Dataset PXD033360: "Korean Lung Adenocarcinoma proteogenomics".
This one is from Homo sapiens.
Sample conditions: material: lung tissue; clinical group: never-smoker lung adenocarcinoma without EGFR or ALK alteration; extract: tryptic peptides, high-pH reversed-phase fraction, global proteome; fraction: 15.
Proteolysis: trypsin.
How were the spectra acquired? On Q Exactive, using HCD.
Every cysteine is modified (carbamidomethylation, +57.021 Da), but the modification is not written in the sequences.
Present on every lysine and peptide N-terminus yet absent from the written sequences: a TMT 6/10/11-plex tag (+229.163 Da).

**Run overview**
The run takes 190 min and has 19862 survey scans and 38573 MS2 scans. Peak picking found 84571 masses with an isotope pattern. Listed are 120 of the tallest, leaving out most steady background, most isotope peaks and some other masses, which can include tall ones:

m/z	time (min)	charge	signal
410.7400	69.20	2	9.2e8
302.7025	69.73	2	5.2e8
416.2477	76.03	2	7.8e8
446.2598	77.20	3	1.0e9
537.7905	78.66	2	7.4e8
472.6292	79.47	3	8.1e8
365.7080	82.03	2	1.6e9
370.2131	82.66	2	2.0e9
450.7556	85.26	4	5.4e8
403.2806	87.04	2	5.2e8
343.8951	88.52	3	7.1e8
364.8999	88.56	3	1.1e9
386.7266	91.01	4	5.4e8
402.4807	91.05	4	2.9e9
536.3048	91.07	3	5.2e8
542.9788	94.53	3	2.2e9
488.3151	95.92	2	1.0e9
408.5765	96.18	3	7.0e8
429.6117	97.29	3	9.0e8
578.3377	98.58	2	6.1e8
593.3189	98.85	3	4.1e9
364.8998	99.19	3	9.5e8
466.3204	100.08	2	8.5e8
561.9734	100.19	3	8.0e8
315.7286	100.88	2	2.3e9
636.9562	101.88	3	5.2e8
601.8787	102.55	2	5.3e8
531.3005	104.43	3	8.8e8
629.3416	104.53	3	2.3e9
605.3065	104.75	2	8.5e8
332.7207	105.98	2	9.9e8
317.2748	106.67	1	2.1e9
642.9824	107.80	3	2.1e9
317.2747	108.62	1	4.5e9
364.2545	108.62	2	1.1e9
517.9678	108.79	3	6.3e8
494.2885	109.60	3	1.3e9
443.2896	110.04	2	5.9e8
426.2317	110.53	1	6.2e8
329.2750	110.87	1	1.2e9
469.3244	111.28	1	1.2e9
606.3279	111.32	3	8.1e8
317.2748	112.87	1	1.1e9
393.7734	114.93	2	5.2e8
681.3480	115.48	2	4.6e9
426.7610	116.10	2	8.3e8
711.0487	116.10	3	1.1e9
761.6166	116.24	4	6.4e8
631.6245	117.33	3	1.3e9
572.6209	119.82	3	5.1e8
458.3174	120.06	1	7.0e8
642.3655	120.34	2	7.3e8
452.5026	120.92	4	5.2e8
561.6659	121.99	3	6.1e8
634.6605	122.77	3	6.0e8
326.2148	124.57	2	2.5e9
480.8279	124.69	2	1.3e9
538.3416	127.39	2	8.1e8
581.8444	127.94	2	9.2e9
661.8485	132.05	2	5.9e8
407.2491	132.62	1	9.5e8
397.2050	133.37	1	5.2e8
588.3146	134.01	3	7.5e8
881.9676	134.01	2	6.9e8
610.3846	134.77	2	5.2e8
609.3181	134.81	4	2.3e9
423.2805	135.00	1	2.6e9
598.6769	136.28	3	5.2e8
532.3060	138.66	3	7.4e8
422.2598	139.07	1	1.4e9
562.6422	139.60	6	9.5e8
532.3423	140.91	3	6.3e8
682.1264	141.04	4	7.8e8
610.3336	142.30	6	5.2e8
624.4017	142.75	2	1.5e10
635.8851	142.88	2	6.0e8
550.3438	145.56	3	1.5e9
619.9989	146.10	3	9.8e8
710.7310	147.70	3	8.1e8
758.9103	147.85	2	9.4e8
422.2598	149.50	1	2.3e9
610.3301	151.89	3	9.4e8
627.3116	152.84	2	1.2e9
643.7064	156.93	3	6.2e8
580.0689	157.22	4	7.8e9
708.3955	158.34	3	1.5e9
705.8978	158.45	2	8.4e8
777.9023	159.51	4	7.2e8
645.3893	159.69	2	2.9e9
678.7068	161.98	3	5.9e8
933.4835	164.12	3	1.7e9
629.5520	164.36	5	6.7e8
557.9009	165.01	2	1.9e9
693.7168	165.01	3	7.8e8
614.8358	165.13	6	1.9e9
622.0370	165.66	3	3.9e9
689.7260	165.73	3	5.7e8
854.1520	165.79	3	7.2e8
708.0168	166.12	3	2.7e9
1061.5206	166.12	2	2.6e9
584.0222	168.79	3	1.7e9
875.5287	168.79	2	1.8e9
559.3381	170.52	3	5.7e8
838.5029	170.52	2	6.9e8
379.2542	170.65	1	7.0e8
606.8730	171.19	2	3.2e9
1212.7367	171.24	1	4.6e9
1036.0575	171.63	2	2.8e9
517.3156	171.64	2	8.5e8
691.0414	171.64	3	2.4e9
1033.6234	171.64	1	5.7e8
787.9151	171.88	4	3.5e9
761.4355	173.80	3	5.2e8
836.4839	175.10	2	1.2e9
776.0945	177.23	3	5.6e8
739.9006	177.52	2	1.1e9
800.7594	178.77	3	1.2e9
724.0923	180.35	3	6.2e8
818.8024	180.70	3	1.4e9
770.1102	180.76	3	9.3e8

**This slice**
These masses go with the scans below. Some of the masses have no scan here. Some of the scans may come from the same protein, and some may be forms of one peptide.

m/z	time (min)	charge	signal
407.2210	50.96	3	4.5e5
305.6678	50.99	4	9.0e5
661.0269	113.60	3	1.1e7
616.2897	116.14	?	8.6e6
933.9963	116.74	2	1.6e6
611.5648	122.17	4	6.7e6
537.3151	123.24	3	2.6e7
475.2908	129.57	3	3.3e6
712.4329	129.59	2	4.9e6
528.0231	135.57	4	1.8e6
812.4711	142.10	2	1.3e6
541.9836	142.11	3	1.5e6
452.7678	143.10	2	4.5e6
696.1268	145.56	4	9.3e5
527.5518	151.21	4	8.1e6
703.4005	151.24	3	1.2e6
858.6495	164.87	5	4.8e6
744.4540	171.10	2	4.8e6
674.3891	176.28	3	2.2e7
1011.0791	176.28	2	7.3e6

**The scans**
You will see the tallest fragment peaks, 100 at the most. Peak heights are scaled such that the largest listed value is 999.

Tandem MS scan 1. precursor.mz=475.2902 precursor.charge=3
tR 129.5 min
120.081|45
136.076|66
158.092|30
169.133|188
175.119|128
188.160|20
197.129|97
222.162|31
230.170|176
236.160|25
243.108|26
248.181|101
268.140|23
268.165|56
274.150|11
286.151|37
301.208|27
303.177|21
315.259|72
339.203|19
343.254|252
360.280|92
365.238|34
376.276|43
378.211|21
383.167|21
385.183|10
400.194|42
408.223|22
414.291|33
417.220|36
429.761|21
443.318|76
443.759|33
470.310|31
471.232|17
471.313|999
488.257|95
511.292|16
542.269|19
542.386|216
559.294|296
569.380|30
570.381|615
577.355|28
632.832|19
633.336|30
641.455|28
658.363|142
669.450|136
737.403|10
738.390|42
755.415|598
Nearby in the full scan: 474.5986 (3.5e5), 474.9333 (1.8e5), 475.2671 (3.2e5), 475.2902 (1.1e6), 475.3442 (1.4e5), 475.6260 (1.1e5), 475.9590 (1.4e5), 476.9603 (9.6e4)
Fragment assignments:
y1: 175.119
y2: 303.177
y3: 417.220
y4: 488.257
y5: 559.294
y6: 658.363
y7: 755.415
y7++: 378.211
b1: 343.254
b2: 471.313
b3: 570.381
b4: 669.450
y1-NH3: 158.092
y2-NH3: 286.151
y3-NH3: 400.194
y4-NH3: 471.232
y5-NH3: 542.269
y7-NH3: 738.390
a1: 315.259
a2: 443.318
a3: 542.386
a4: 641.455
int. VP-CO: 169.133
int. VP: 197.129
int. NQ: 243.108
int. PVA: 268.165
int. PVAA: 339.203
int. AANQ: 385.183
intact tag: 230.170
Hits: {"LQVVPVAANQR": "almost certain, 99%"}

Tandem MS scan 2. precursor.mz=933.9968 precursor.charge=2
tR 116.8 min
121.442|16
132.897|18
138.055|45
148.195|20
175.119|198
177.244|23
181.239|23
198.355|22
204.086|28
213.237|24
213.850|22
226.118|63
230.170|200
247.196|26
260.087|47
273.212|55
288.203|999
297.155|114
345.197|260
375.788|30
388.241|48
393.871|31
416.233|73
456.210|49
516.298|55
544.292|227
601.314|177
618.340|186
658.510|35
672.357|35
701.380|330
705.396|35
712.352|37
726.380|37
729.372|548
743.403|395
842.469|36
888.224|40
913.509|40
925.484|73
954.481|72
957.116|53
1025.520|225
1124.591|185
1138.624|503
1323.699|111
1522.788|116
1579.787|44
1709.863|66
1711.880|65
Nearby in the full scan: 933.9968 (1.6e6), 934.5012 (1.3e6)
Fragment assignments:
y1: 175.119
y2: 288.203
y7: 743.403
y8: 842.469
y9: 913.509
y11: 1138.624
y13: 1323.699
y14++: 726.380
y15: 1522.788
b1: 345.197
b2: 416.233
b3: 544.292
b4: 601.314
b5: 729.372
b7: 954.481
b8: 1025.520
b9: 1124.591
b14: 1579.787
b5-NH3: 712.352
a2: 388.241
a3: 516.298
a5: 701.380
p-NH3++: 925.484
int. QP: 226.118
int. SGD: 260.087
int. PQA: 297.155
int. PVSGD: 456.210
intact tag: 230.170
Hits: {"DAQGQPQAVPVSGDLR": "almost certain, 99%"}

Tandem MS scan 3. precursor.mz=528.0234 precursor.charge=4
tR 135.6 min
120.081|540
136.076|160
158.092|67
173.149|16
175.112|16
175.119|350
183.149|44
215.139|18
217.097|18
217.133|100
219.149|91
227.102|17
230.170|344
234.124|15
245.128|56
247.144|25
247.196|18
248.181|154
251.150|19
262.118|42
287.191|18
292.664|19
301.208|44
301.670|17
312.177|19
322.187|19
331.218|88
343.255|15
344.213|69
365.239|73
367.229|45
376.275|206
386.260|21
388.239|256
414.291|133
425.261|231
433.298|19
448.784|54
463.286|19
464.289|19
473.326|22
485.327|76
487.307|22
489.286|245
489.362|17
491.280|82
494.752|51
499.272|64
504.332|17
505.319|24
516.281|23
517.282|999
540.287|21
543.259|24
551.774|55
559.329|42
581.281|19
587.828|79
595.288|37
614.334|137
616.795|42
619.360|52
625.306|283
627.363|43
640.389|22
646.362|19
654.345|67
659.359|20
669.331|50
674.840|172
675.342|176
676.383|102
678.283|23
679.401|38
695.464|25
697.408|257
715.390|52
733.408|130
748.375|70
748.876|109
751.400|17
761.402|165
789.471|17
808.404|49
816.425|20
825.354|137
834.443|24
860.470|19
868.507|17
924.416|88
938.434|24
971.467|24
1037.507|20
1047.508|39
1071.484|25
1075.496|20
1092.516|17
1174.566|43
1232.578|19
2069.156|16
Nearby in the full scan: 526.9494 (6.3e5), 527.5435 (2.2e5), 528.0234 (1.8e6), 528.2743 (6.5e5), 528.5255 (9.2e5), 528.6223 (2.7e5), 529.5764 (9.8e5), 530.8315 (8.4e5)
Fragment assignments:
y1: 175.119
y2: 312.177
y3: 425.261
y4: 540.287
y5: 669.331
y7++: 494.752
y8++: 551.774
y9++: 625.306
y10++: 674.840
y11++: 748.375
b1: 331.218
b2: 388.239
b3: 517.282
b4: 614.334
b5: 761.402
b6: 860.470
y1-NH3: 158.092
y6-NH3: 808.404
y7-NH3: 971.467
y8-NH3++: 543.259
y9-NH3: 1232.578
y9-NH3++: 616.795
b3-H2O: 499.272
a3: 489.286
a5: 733.408
int. PF-CO: 217.133
int. FV-CO: 219.149
int. EP: 227.102
int. FN-CO: 234.124
int. PF: 245.128
int. FV: 247.144
int. LH: 251.150
int. FN: 262.118
int. FNYR: 581.281
imm. F: 120.081
imm. Y: 136.076
intact tag: 230.170
y10++ isotope: 675.342
y11++ isotope: 748.876
Hits: {"TGEPFVFNYREDLHR": "almost certain, 99%"}

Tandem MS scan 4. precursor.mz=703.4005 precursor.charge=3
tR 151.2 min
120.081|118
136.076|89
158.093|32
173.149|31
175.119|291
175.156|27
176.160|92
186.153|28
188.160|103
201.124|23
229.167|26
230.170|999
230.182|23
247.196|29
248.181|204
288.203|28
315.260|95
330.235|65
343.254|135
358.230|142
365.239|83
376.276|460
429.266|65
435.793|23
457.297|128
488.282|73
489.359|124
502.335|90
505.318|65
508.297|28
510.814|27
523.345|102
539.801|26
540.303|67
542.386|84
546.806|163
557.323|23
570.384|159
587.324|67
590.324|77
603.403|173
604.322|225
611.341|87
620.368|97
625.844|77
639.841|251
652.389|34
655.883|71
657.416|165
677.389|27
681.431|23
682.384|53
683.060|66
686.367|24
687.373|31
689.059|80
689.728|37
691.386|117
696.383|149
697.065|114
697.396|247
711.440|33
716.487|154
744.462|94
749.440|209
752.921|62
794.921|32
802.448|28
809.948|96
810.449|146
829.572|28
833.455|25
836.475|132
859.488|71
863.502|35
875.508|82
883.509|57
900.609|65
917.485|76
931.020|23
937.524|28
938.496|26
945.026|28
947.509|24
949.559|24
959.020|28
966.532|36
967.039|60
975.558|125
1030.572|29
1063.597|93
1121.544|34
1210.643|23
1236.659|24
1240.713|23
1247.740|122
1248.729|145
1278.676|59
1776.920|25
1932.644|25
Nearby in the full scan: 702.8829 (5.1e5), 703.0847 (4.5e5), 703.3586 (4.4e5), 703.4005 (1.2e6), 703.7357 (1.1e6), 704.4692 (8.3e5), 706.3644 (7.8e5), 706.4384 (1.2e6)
Fragment assignments:
y1: 175.119
y2: 288.203
y4: 502.335
y6: 744.462
y7: 859.488
y8++: 508.297
b2: 540.303
b3: 611.341
b7++: 546.806
b14++: 967.039
y1-NH3: 158.093
y10-NH3: 1210.643
b5-NH3: 863.502
b11-NH3++: 794.921
p-H2O+++: 697.065
p-NH3+++: 697.396
imm. F: 120.081
imm. Y: 136.076
intact tag: 230.170
Hits: {"FYALRPDRDIELTLR with an M+1 precursor": "almost certain, 99%"}

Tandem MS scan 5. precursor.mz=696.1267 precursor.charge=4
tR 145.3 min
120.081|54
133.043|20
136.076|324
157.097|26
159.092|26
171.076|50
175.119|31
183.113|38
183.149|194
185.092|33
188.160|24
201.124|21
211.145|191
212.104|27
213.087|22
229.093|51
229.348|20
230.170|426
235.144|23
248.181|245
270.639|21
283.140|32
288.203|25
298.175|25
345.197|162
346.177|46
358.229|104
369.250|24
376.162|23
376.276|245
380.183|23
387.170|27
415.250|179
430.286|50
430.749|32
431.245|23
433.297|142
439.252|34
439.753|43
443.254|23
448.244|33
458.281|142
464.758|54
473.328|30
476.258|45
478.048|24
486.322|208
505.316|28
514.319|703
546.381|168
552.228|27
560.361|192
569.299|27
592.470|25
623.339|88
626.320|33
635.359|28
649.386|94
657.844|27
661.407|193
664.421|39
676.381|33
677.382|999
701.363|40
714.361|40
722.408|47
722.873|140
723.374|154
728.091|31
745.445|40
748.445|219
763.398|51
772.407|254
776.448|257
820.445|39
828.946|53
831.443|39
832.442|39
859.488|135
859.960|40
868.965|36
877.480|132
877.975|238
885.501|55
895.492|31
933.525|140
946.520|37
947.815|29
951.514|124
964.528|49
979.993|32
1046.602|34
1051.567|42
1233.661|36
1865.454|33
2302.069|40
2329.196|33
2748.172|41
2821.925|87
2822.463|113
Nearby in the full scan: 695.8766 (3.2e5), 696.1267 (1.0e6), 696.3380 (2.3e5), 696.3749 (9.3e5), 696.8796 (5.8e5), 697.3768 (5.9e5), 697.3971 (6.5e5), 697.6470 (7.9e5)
Fragment assignments:
y1: 376.276
y2: 433.297
y3: 546.381
y4: 661.407
y5: 748.445
y6: 885.501
y6++: 443.254
b1: 358.229
b2: 415.250
b3: 514.319
b4: 677.382
b5: 776.448
b7: 964.528
b6-H2O: 859.488
b7-H2O: 946.520
a3: 486.322
a4: 649.386
int. GV: 157.097
int. VT-H2O: 183.113
int. PL-CO: 183.149
int. SP: 185.092
int. VT: 201.124
int. PL: 211.145
int. NN: 229.093
int. SPL: 298.175
int. NNF: 376.162
imm. F: 120.081
imm. Y: 136.076
intact tag: 230.170
Hits: {"QGVYVTSPLVNNFTM[Oxidation]HSDLGK": "highly likely, 90%"}

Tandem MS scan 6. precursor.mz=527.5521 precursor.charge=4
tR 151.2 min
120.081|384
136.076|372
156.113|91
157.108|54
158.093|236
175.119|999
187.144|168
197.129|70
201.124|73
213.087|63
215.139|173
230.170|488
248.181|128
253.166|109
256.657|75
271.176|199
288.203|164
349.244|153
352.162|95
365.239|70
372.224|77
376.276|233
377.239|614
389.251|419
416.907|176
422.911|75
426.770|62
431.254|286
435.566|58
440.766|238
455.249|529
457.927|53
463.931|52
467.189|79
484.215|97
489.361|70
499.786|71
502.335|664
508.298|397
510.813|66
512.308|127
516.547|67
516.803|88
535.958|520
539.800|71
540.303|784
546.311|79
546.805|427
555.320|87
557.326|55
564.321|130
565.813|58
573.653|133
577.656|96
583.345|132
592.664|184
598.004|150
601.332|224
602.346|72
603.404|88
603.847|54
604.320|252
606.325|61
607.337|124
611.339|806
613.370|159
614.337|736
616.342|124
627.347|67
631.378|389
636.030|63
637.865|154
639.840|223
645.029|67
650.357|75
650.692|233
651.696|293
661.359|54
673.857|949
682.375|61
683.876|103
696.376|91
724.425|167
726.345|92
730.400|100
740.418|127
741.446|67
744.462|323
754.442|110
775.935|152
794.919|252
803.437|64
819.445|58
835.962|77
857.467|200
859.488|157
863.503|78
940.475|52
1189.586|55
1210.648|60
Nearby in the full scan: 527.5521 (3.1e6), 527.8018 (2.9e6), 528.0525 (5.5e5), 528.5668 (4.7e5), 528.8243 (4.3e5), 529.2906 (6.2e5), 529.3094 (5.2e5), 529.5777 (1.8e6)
Fragment assignments:
y1: 175.119
y2: 288.203
y3: 389.251
y4: 502.335
y5: 631.378
y6: 744.462
y7: 859.488
y8++: 508.298
y9++: 565.813
y10++: 614.337
y14+++: 577.656
b1: 377.239
b2: 540.303
b3: 611.339
b4: 724.425
b5++: 440.766
b7++: 546.805
b8+++: 416.907
b9++: 682.375
b9+++: 455.249
b11++: 803.437
b11+++: 535.958
b12+++: 573.653
b13+++: 607.337
b14+++: 645.029
y1-H2O: 157.108
y1-NH3: 158.093
y2-NH3: 271.176
y3-NH3: 372.224
y5-H2O: 613.370
y8-NH3++: 499.786
y10-NH3: 1210.648
y11-NH3++: 683.876
y12-NH3++: 740.418
y13-NH3++: 775.935
y14-NH3++: 857.467
b5-NH3: 863.503
b8-NH3++: 616.342
b9-NH3++: 673.857
b10-NH3++: 730.400
b11-NH3++: 794.919
a1: 349.244
a2: 512.308
a3: 583.345
int. LT-CO: 187.144
int. LT-H2O: 197.129
int. PD: 213.087
int. LT: 215.139
int. PDRD: 484.215
int. PDRDIE: 726.345
imm. F: 120.081
imm. Y: 136.076
intact tag: 230.170
Hits: {"FYALRPDRDIELTLR": "almost certain, 99%"}

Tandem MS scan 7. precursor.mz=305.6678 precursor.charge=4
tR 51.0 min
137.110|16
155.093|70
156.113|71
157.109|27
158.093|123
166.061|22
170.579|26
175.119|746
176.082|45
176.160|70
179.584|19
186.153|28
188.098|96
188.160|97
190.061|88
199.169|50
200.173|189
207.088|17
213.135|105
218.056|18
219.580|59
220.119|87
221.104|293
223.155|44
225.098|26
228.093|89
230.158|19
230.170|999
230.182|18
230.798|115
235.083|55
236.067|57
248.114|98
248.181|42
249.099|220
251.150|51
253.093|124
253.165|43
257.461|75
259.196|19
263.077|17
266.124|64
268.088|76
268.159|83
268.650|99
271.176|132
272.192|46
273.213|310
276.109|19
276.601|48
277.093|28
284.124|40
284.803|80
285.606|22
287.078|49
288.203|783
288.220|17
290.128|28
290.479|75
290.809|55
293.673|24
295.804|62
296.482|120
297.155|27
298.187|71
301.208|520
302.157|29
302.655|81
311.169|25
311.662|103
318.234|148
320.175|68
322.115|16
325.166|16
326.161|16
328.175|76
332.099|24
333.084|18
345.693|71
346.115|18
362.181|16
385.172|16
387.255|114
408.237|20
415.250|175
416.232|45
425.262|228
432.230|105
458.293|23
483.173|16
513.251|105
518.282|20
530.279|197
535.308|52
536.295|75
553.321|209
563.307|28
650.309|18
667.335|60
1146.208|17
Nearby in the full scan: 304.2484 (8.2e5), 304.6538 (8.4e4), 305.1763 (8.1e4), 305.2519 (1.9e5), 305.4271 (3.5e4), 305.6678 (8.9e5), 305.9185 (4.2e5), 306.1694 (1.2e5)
Fragment assignments:
y1: 175.119
y2: 288.203
y3: 425.262
y3++: 213.135
y4: 553.321
y5++: 345.693
y5+++: 230.798
b1: 301.208
b2: 415.250
b3: 530.279
b4: 667.335
y1-H2O: 157.109
y1-NH3: 158.093
y2-NH3: 271.176
y3-NH3: 408.237
y4-H2O: 535.308
y4-NH3: 536.295
y4-NH3++: 268.650
b3-NH3: 513.251
b4-NH3: 650.309
b4-H2O++: 325.166
a1: 273.213
a2: 387.255
int. HI-CO: 223.155
int. DH-CO: 225.098
int. HI: 251.150
int. DH: 253.093
int. HQ: 266.124
intact tag: 230.170
Hits: {"ANDHQHIR": "almost certain, 99%"}

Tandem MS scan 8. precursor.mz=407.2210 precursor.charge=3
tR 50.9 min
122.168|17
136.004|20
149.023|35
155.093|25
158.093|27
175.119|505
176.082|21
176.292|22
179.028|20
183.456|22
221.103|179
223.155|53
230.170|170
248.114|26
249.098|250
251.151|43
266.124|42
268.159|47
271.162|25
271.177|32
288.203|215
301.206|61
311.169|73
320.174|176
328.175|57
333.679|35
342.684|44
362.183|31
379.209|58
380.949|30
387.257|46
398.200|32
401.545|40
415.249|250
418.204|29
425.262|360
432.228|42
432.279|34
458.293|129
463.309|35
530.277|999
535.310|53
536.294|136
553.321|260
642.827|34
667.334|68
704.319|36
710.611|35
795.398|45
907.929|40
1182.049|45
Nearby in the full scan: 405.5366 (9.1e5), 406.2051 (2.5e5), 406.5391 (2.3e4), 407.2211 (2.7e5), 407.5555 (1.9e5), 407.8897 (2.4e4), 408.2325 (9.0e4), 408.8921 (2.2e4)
Same neutral mass as scan 7, at another charge and at about the same time. Recurring here: scan 7's b1, b2, b3, b4, y1, y2, y3 and y4.
Fragment assignments:
y1: 175.119
y2: 288.203
y3: 425.262
y4: 553.321
b1: 301.206
b2: 415.249
b3: 530.277
b4: 667.334
b5: 795.398
b5++: 398.200
y1-NH3: 158.093
y2-NH3: 271.177
y4-H2O: 535.310
y4-NH3: 536.294
a2: 387.257
p-NH3+++: 401.545
int. HI-CO: 223.155
int. HI: 251.151
int. HQ: 266.124
int. QHI: 379.209
intact tag: 230.170
Hits: {"ANDHQHIR": "almost certain, 99%"}

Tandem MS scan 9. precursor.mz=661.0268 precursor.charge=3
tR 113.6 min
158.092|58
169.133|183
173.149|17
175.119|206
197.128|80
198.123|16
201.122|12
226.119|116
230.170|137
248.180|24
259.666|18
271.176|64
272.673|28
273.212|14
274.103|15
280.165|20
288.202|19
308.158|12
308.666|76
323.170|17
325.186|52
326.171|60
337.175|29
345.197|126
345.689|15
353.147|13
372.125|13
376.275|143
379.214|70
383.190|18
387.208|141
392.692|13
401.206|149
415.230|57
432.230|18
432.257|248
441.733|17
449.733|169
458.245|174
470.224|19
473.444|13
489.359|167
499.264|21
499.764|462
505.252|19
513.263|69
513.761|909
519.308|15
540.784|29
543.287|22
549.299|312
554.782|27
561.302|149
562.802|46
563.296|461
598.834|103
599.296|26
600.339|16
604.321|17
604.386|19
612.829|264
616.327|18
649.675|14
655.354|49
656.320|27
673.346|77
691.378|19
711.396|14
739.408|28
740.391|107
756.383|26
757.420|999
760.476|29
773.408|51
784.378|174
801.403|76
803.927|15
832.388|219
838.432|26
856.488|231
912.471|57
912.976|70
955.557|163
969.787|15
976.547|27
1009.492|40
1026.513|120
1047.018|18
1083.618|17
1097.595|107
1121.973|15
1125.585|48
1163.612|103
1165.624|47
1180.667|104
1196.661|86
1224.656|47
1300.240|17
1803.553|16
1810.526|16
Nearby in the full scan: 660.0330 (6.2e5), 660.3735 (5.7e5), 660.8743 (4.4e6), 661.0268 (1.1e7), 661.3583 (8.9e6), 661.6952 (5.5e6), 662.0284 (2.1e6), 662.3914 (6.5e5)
Fragment assignments:
y1: 175.119
y2: 288.202
y4: 432.257
y5: 561.302
y7: 757.420
y7++: 379.214
y8: 856.488
y9: 955.557
y10: 1083.618
y11: 1180.667
b1: 345.197
b3: 616.327
b3++: 308.666
b4: 673.346
b4++: 337.175
b5: 801.403
b5++: 401.206
b6++: 449.733
b7: 1026.513
b7++: 513.761
b8: 1125.585
b8++: 563.296
b9: 1224.656
b9++: 612.829
b13++: 803.927
y1-NH3: 158.092
y2-NH3: 271.176
y4-NH3: 415.230
y5-H2O: 543.287
y7-H2O: 739.408
y7-NH3: 740.391
b3-NH3: 599.296
b4-NH3: 656.320
b5-NH3: 784.378
b5-NH3++: 392.692
b7-NH3: 1009.492
b7-NH3++: 505.252
b8-NH3++: 554.782
b9-NH3++: 604.321
b14-H2O++: 838.432
a5: 773.408
a8: 1097.595
a9: 1196.661
p-NH3+++: 655.354
int. VP-CO: 169.133
int. VP: 197.128
int. QP-CO: 198.123
int. SL: 201.122
int. QP: 226.119
int. EGS: 274.103
int. PVE-H2O: 308.158
int. PQV: 325.186
int. PVE: 326.171
int. PVEG: 383.190
int. PVEGS: 470.224
intact tag: 230.170
Hits: {"DRDGQPQVVPVEGSLR": "almost certain, 99%"}
Probable co-eluting peptide: DSEGVDIK, 2+, precursor 660.87. Ions: y1 376.275, b2 432.230, y2 489.359, y3 604.386, y5 760.476, b6 832.388, y7 976.547

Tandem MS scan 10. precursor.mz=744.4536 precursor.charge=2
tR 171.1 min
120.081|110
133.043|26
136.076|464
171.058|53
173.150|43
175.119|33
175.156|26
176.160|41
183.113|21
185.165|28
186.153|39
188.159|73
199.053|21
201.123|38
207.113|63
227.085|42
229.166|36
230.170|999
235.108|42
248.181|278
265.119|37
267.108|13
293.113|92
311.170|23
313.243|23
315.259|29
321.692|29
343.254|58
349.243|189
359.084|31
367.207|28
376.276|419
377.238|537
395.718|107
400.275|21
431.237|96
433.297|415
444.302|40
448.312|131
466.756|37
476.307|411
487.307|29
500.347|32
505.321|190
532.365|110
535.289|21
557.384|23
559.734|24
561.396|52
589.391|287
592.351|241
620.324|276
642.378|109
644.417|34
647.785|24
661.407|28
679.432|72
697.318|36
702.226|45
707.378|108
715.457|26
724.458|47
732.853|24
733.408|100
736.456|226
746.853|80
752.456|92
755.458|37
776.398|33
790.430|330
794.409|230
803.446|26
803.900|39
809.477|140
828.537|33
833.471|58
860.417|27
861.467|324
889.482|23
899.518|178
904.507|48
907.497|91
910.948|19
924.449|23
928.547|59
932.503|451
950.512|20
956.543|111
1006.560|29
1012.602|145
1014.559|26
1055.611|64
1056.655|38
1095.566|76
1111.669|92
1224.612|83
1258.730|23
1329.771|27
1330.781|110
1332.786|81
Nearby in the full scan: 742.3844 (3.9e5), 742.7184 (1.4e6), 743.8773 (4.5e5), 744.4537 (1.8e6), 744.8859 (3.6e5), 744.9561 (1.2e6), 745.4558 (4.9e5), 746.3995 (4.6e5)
Fragment assignments:
y1: 376.276
y2: 433.297
y3: 532.365
y4: 679.432
y5: 736.456
y6: 899.518
y7: 1012.602
y8: 1111.669
b1: 377.238
b2: 476.307
b3: 589.391
b4: 752.456
b5: 809.477
b6: 956.543
b7: 1055.611
a1: 349.243
a2: 448.312
a3: 561.396
a4: 724.458
a6: 928.547
imm. F: 120.081
imm. Y: 136.076
intact tag: 230.170
Hits: {"FVLYGFVGK": "almost certain, 99%"}

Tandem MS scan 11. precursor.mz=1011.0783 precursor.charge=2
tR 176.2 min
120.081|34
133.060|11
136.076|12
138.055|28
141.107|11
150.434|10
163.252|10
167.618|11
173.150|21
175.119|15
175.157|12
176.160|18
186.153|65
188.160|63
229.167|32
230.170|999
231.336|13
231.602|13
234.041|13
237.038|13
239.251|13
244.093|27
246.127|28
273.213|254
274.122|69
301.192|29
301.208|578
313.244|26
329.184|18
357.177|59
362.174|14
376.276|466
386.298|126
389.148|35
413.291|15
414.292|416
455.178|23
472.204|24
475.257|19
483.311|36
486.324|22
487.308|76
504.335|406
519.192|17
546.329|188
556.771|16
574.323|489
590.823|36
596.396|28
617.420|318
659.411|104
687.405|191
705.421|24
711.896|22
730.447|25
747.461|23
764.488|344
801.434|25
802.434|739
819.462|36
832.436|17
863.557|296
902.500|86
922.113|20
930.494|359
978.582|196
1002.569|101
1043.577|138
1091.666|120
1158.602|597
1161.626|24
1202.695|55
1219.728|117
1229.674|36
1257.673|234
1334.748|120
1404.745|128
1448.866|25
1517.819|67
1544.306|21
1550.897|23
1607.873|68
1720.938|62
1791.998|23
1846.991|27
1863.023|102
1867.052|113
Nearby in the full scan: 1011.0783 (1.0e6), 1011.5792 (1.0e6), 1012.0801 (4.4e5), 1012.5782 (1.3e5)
Fragment assignments:
y1: 376.276
y2: 504.335
y3: 617.420
y4: 764.488
y5: 863.557
y6: 978.582
y7: 1091.666
y8: 1219.728
y9: 1334.748
y11: 1607.873
y12: 1720.938
b1: 301.208
b2: 414.292
b3: 574.323
b4: 687.405
b5: 802.434
b6: 930.494
b7: 1043.577
b8: 1158.602
b9: 1257.673
b10: 1404.745
b11: 1517.819
y2-H2O: 486.324
y2-NH3: 487.308
y4-NH3: 747.461
y8-NH3: 1202.695
a1: 273.213
a2: 386.298
a4: 659.411
a6: 902.500
a9: 1229.674
p-NH3++: 1002.569
int. DQ: 244.093
int. LC-CO: 246.127
int. LC: 274.122
int. IDQ: 357.177
int. DVF: 362.174
int. CID: 389.148
int. DQLD: 472.204
int. LDVF: 475.257
imm. F: 120.081
intact tag: 230.170
Hits: {"ALCIDQLDVFLQK": "almost certain, 99%"}

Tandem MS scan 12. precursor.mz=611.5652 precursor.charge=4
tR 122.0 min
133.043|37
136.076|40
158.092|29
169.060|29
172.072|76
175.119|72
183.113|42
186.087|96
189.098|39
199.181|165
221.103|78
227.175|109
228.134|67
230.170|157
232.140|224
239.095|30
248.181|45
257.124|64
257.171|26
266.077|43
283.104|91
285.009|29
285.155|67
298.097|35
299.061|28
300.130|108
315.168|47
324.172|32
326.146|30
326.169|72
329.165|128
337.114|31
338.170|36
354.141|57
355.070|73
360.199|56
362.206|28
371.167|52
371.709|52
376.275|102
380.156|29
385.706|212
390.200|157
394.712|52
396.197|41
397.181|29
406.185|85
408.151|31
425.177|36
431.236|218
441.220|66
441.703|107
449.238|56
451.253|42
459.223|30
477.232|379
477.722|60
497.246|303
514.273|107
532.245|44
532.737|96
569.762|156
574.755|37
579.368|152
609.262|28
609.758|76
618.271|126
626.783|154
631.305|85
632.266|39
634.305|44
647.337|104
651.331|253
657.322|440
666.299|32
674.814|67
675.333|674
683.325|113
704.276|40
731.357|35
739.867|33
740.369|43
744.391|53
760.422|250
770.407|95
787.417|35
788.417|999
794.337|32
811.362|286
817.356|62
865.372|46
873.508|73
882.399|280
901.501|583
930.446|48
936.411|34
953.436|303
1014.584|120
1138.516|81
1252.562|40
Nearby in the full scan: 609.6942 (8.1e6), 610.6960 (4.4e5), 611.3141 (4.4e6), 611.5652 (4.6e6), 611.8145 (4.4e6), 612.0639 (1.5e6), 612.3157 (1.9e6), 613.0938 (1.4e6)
Fragment assignments:
y1: 175.119
y2: 232.140
y3: 360.199
y4: 431.236
b1: 390.200
b2: 477.232
b4: 675.333
b5: 788.417
b6: 901.501
b7: 1014.584
y1-NH3: 158.092
y5-CH4SO: 514.273
y6-CH4SO: 651.331
y7-CH4SO: 811.362
y8-CH4SO: 882.399
y9-CH4SO: 953.436
y11-CH4SO: 1138.516
y12-CH4SO: 1252.562
b2-H2O: 459.223
b4-H2O: 657.322
b5-H2O: 770.407
a1: 362.206
a2: 449.238
a4: 647.337
a5: 760.422
a6: 873.508
int. GQA: 257.124
int. LNG: 285.155
int. NGQ: 300.130
int. NGQA: 371.167
imm. C(cam): 133.043
intact tag: 230.170
Hits: {"CSPTLLLLNGQAACHM[Oxidation]AQGR": "highly likely, 90%"}

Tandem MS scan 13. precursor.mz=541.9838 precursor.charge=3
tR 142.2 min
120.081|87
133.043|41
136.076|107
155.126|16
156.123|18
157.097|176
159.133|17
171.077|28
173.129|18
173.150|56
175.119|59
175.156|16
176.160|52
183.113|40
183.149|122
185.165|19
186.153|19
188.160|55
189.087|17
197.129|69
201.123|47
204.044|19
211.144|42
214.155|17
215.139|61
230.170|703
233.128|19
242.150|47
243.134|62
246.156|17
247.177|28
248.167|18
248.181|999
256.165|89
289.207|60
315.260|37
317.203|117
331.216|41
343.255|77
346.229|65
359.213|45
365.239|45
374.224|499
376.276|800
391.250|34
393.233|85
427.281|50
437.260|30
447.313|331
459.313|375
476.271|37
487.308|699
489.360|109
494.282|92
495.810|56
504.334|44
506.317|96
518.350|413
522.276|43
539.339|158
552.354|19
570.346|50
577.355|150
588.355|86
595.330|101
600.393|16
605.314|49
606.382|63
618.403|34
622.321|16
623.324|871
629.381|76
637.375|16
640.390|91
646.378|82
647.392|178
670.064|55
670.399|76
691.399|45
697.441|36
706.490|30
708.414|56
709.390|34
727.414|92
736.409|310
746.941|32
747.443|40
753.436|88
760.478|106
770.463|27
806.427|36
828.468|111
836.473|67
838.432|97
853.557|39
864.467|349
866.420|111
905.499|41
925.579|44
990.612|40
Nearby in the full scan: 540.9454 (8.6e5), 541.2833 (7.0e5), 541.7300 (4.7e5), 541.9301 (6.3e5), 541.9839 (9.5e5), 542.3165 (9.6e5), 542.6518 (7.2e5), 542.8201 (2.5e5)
Fragment assignments:
y1: 376.276
y2: 447.313
y3: 518.350
y4: 647.392
y5: 760.478
b1: 393.233
b2: 494.282
b3: 623.324
b4: 736.409
b5: 864.467
y4-H2O: 629.381
b2-H2O: 476.271
b3-H2O: 605.314
a1: 365.239
a3: 595.330
a4: 708.414
a5: 836.473
imm. Y: 136.076
intact tag: 230.170
Hits: {"YTELQLEAAK": "almost certain, 99%"}

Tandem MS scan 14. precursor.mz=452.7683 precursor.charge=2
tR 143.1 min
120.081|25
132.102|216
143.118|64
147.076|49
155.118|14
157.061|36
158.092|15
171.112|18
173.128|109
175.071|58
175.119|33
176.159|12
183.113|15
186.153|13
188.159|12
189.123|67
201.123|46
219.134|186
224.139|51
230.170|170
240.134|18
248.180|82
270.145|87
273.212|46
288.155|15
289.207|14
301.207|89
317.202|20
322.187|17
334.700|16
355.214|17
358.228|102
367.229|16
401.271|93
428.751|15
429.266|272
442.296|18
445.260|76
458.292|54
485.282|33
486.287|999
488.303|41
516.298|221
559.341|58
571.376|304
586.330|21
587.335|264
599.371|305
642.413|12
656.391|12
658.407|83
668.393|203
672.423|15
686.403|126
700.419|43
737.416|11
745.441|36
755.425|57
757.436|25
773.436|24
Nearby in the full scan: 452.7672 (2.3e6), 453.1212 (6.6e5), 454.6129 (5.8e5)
Fragment assignments:
y1: 132.102
y2: 219.134
b1: 301.207
b2: 358.228
b3: 429.266
b4: 486.287
b5: 599.371
b6: 686.403
b7: 773.436
y2-H2O: 201.123
y3-H2O: 288.155
b6-H2O: 668.393
b7-H2O: 755.425
a1: 273.212
a3: 401.271
a4: 458.292
a5: 571.376
a6: 658.407
a7: 745.441
int. GL-CO: 143.118
int. SS-CO: 147.076
int. SS-H2O: 157.061
int. GL: 171.112
int. SS: 175.071
intact tag: 230.170
Hits: {"AGAGLSSL": "almost certain, 99%"}

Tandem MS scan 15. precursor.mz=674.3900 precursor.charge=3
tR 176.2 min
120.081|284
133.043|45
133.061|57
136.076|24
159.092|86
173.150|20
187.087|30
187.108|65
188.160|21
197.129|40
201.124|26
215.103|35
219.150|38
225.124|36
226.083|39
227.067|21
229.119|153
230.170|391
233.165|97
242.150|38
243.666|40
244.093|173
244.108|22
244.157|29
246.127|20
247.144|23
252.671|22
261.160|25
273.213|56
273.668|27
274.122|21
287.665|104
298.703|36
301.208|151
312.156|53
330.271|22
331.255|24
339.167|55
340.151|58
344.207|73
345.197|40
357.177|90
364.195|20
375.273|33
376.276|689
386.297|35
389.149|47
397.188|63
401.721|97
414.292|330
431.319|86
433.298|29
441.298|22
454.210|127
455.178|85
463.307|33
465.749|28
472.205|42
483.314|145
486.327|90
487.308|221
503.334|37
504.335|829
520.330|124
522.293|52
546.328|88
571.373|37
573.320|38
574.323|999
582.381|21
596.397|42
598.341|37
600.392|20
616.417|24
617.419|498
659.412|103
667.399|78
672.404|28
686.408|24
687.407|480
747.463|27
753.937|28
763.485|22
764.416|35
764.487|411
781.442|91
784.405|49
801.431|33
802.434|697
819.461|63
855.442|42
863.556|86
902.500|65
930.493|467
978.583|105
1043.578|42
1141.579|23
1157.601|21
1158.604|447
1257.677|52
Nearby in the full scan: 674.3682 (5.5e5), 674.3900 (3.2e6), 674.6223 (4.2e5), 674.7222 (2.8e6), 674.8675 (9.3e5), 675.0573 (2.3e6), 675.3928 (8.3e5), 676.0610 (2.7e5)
The same neutral mass as scan 11, in a different charge state and at about the same time. The peaks in common include that scan's b8, b9, y1, y2, y3, y4, y5 and y6.
Fragment assignments:
y1: 376.276
y2: 504.335
y2++: 252.671
y3: 617.419
y4: 764.487
y5: 863.556
y6: 978.583
b1: 301.208
b2: 414.292
b3: 574.323
b4: 687.407
b5: 802.434
b6: 930.493
b7: 1043.578
b8: 1158.604
b9: 1257.677
y2-H2O: 486.327
y2-NH3: 487.308
y2-NH3++: 244.157
y3-NH3: 600.392
y4-NH3: 747.463
b8-NH3: 1141.579
a1: 273.213
a2: 386.297
a4: 659.412
a6: 902.500
int. DV-CO: 187.108
int. ID-CO: 201.124
int. DV: 215.103
int. VF-CO: 219.150
int. ID: 229.119
int. FL-CO: 233.165
int. QL: 242.150
int. DQ: 244.093
int. LC-CO: 246.127
int. VF: 247.144
int. FL: 261.160
int. LC: 274.122
int. IDQ: 357.177
int. CID: 389.149
int. DQLD: 472.205
imm. F: 120.081
imm. C(cam): 133.043
intact tag: 230.170
Hits: {"ALCIDQLDVFLQK": "almost certain, 99%"}

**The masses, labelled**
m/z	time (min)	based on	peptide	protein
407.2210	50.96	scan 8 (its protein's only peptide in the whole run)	ANDHQHIR	GALT (rests on one peptide)
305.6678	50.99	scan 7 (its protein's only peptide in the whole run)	ANDHQHIR	GALT (rests on one peptide)
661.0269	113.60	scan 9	DRDGQPQVVPVEGSLR	TNXB
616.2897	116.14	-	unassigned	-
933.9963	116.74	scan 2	DAQGQPQAVPVSGDLR	TNXB
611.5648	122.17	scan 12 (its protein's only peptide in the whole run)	CSPTLLLLNGQAACHM[Oxidation]AQGR	COPE (rests on one peptide)
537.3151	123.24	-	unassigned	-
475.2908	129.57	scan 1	LQVVPVAANQR	TNXB
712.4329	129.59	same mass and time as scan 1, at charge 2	LQVVPVAANQR	TNXB
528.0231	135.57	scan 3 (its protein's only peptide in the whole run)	TGEPFVFNYREDLHR	ARB2A (rests on one peptide)
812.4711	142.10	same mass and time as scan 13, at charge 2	YTELQLEAAK	RBM26
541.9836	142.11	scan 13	YTELQLEAAK	RBM26
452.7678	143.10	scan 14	AGAGLSSL	DDAH2
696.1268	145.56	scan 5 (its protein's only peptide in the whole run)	QGVYVTSPLVNNFTM[Oxidation]HSDLGK	VPS37A (rests on one peptide)
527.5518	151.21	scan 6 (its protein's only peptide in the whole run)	FYALRPDRDIELTLR	NMRAL1 (rests on one peptide)
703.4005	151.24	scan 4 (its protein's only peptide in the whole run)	FYALRPDRDIELTLR with an M+1 precursor	NMRAL1 (rests on one peptide)
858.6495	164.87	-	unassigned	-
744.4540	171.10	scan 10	FVLYGFVGK	TNXB
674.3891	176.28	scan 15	ALCIDQLDVFLQK	RBM26
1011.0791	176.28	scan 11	ALCIDQLDVFLQK	RBM26

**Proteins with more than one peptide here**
- Scans 1, 2, 9 and 10: 4 peptides of Tenascin-X (TNXB, P22105). These scans cover residues 1128-1136, 1812-1827, 3298-3313 and 3396-3406 of its 4244 residues.
- Scans 11, 13 and 15: 2 peptides of RNA-binding protein 26 (RBM26, Q5T8P6). These scans cover residues 51-63 and 838-847 of its 1007 residues.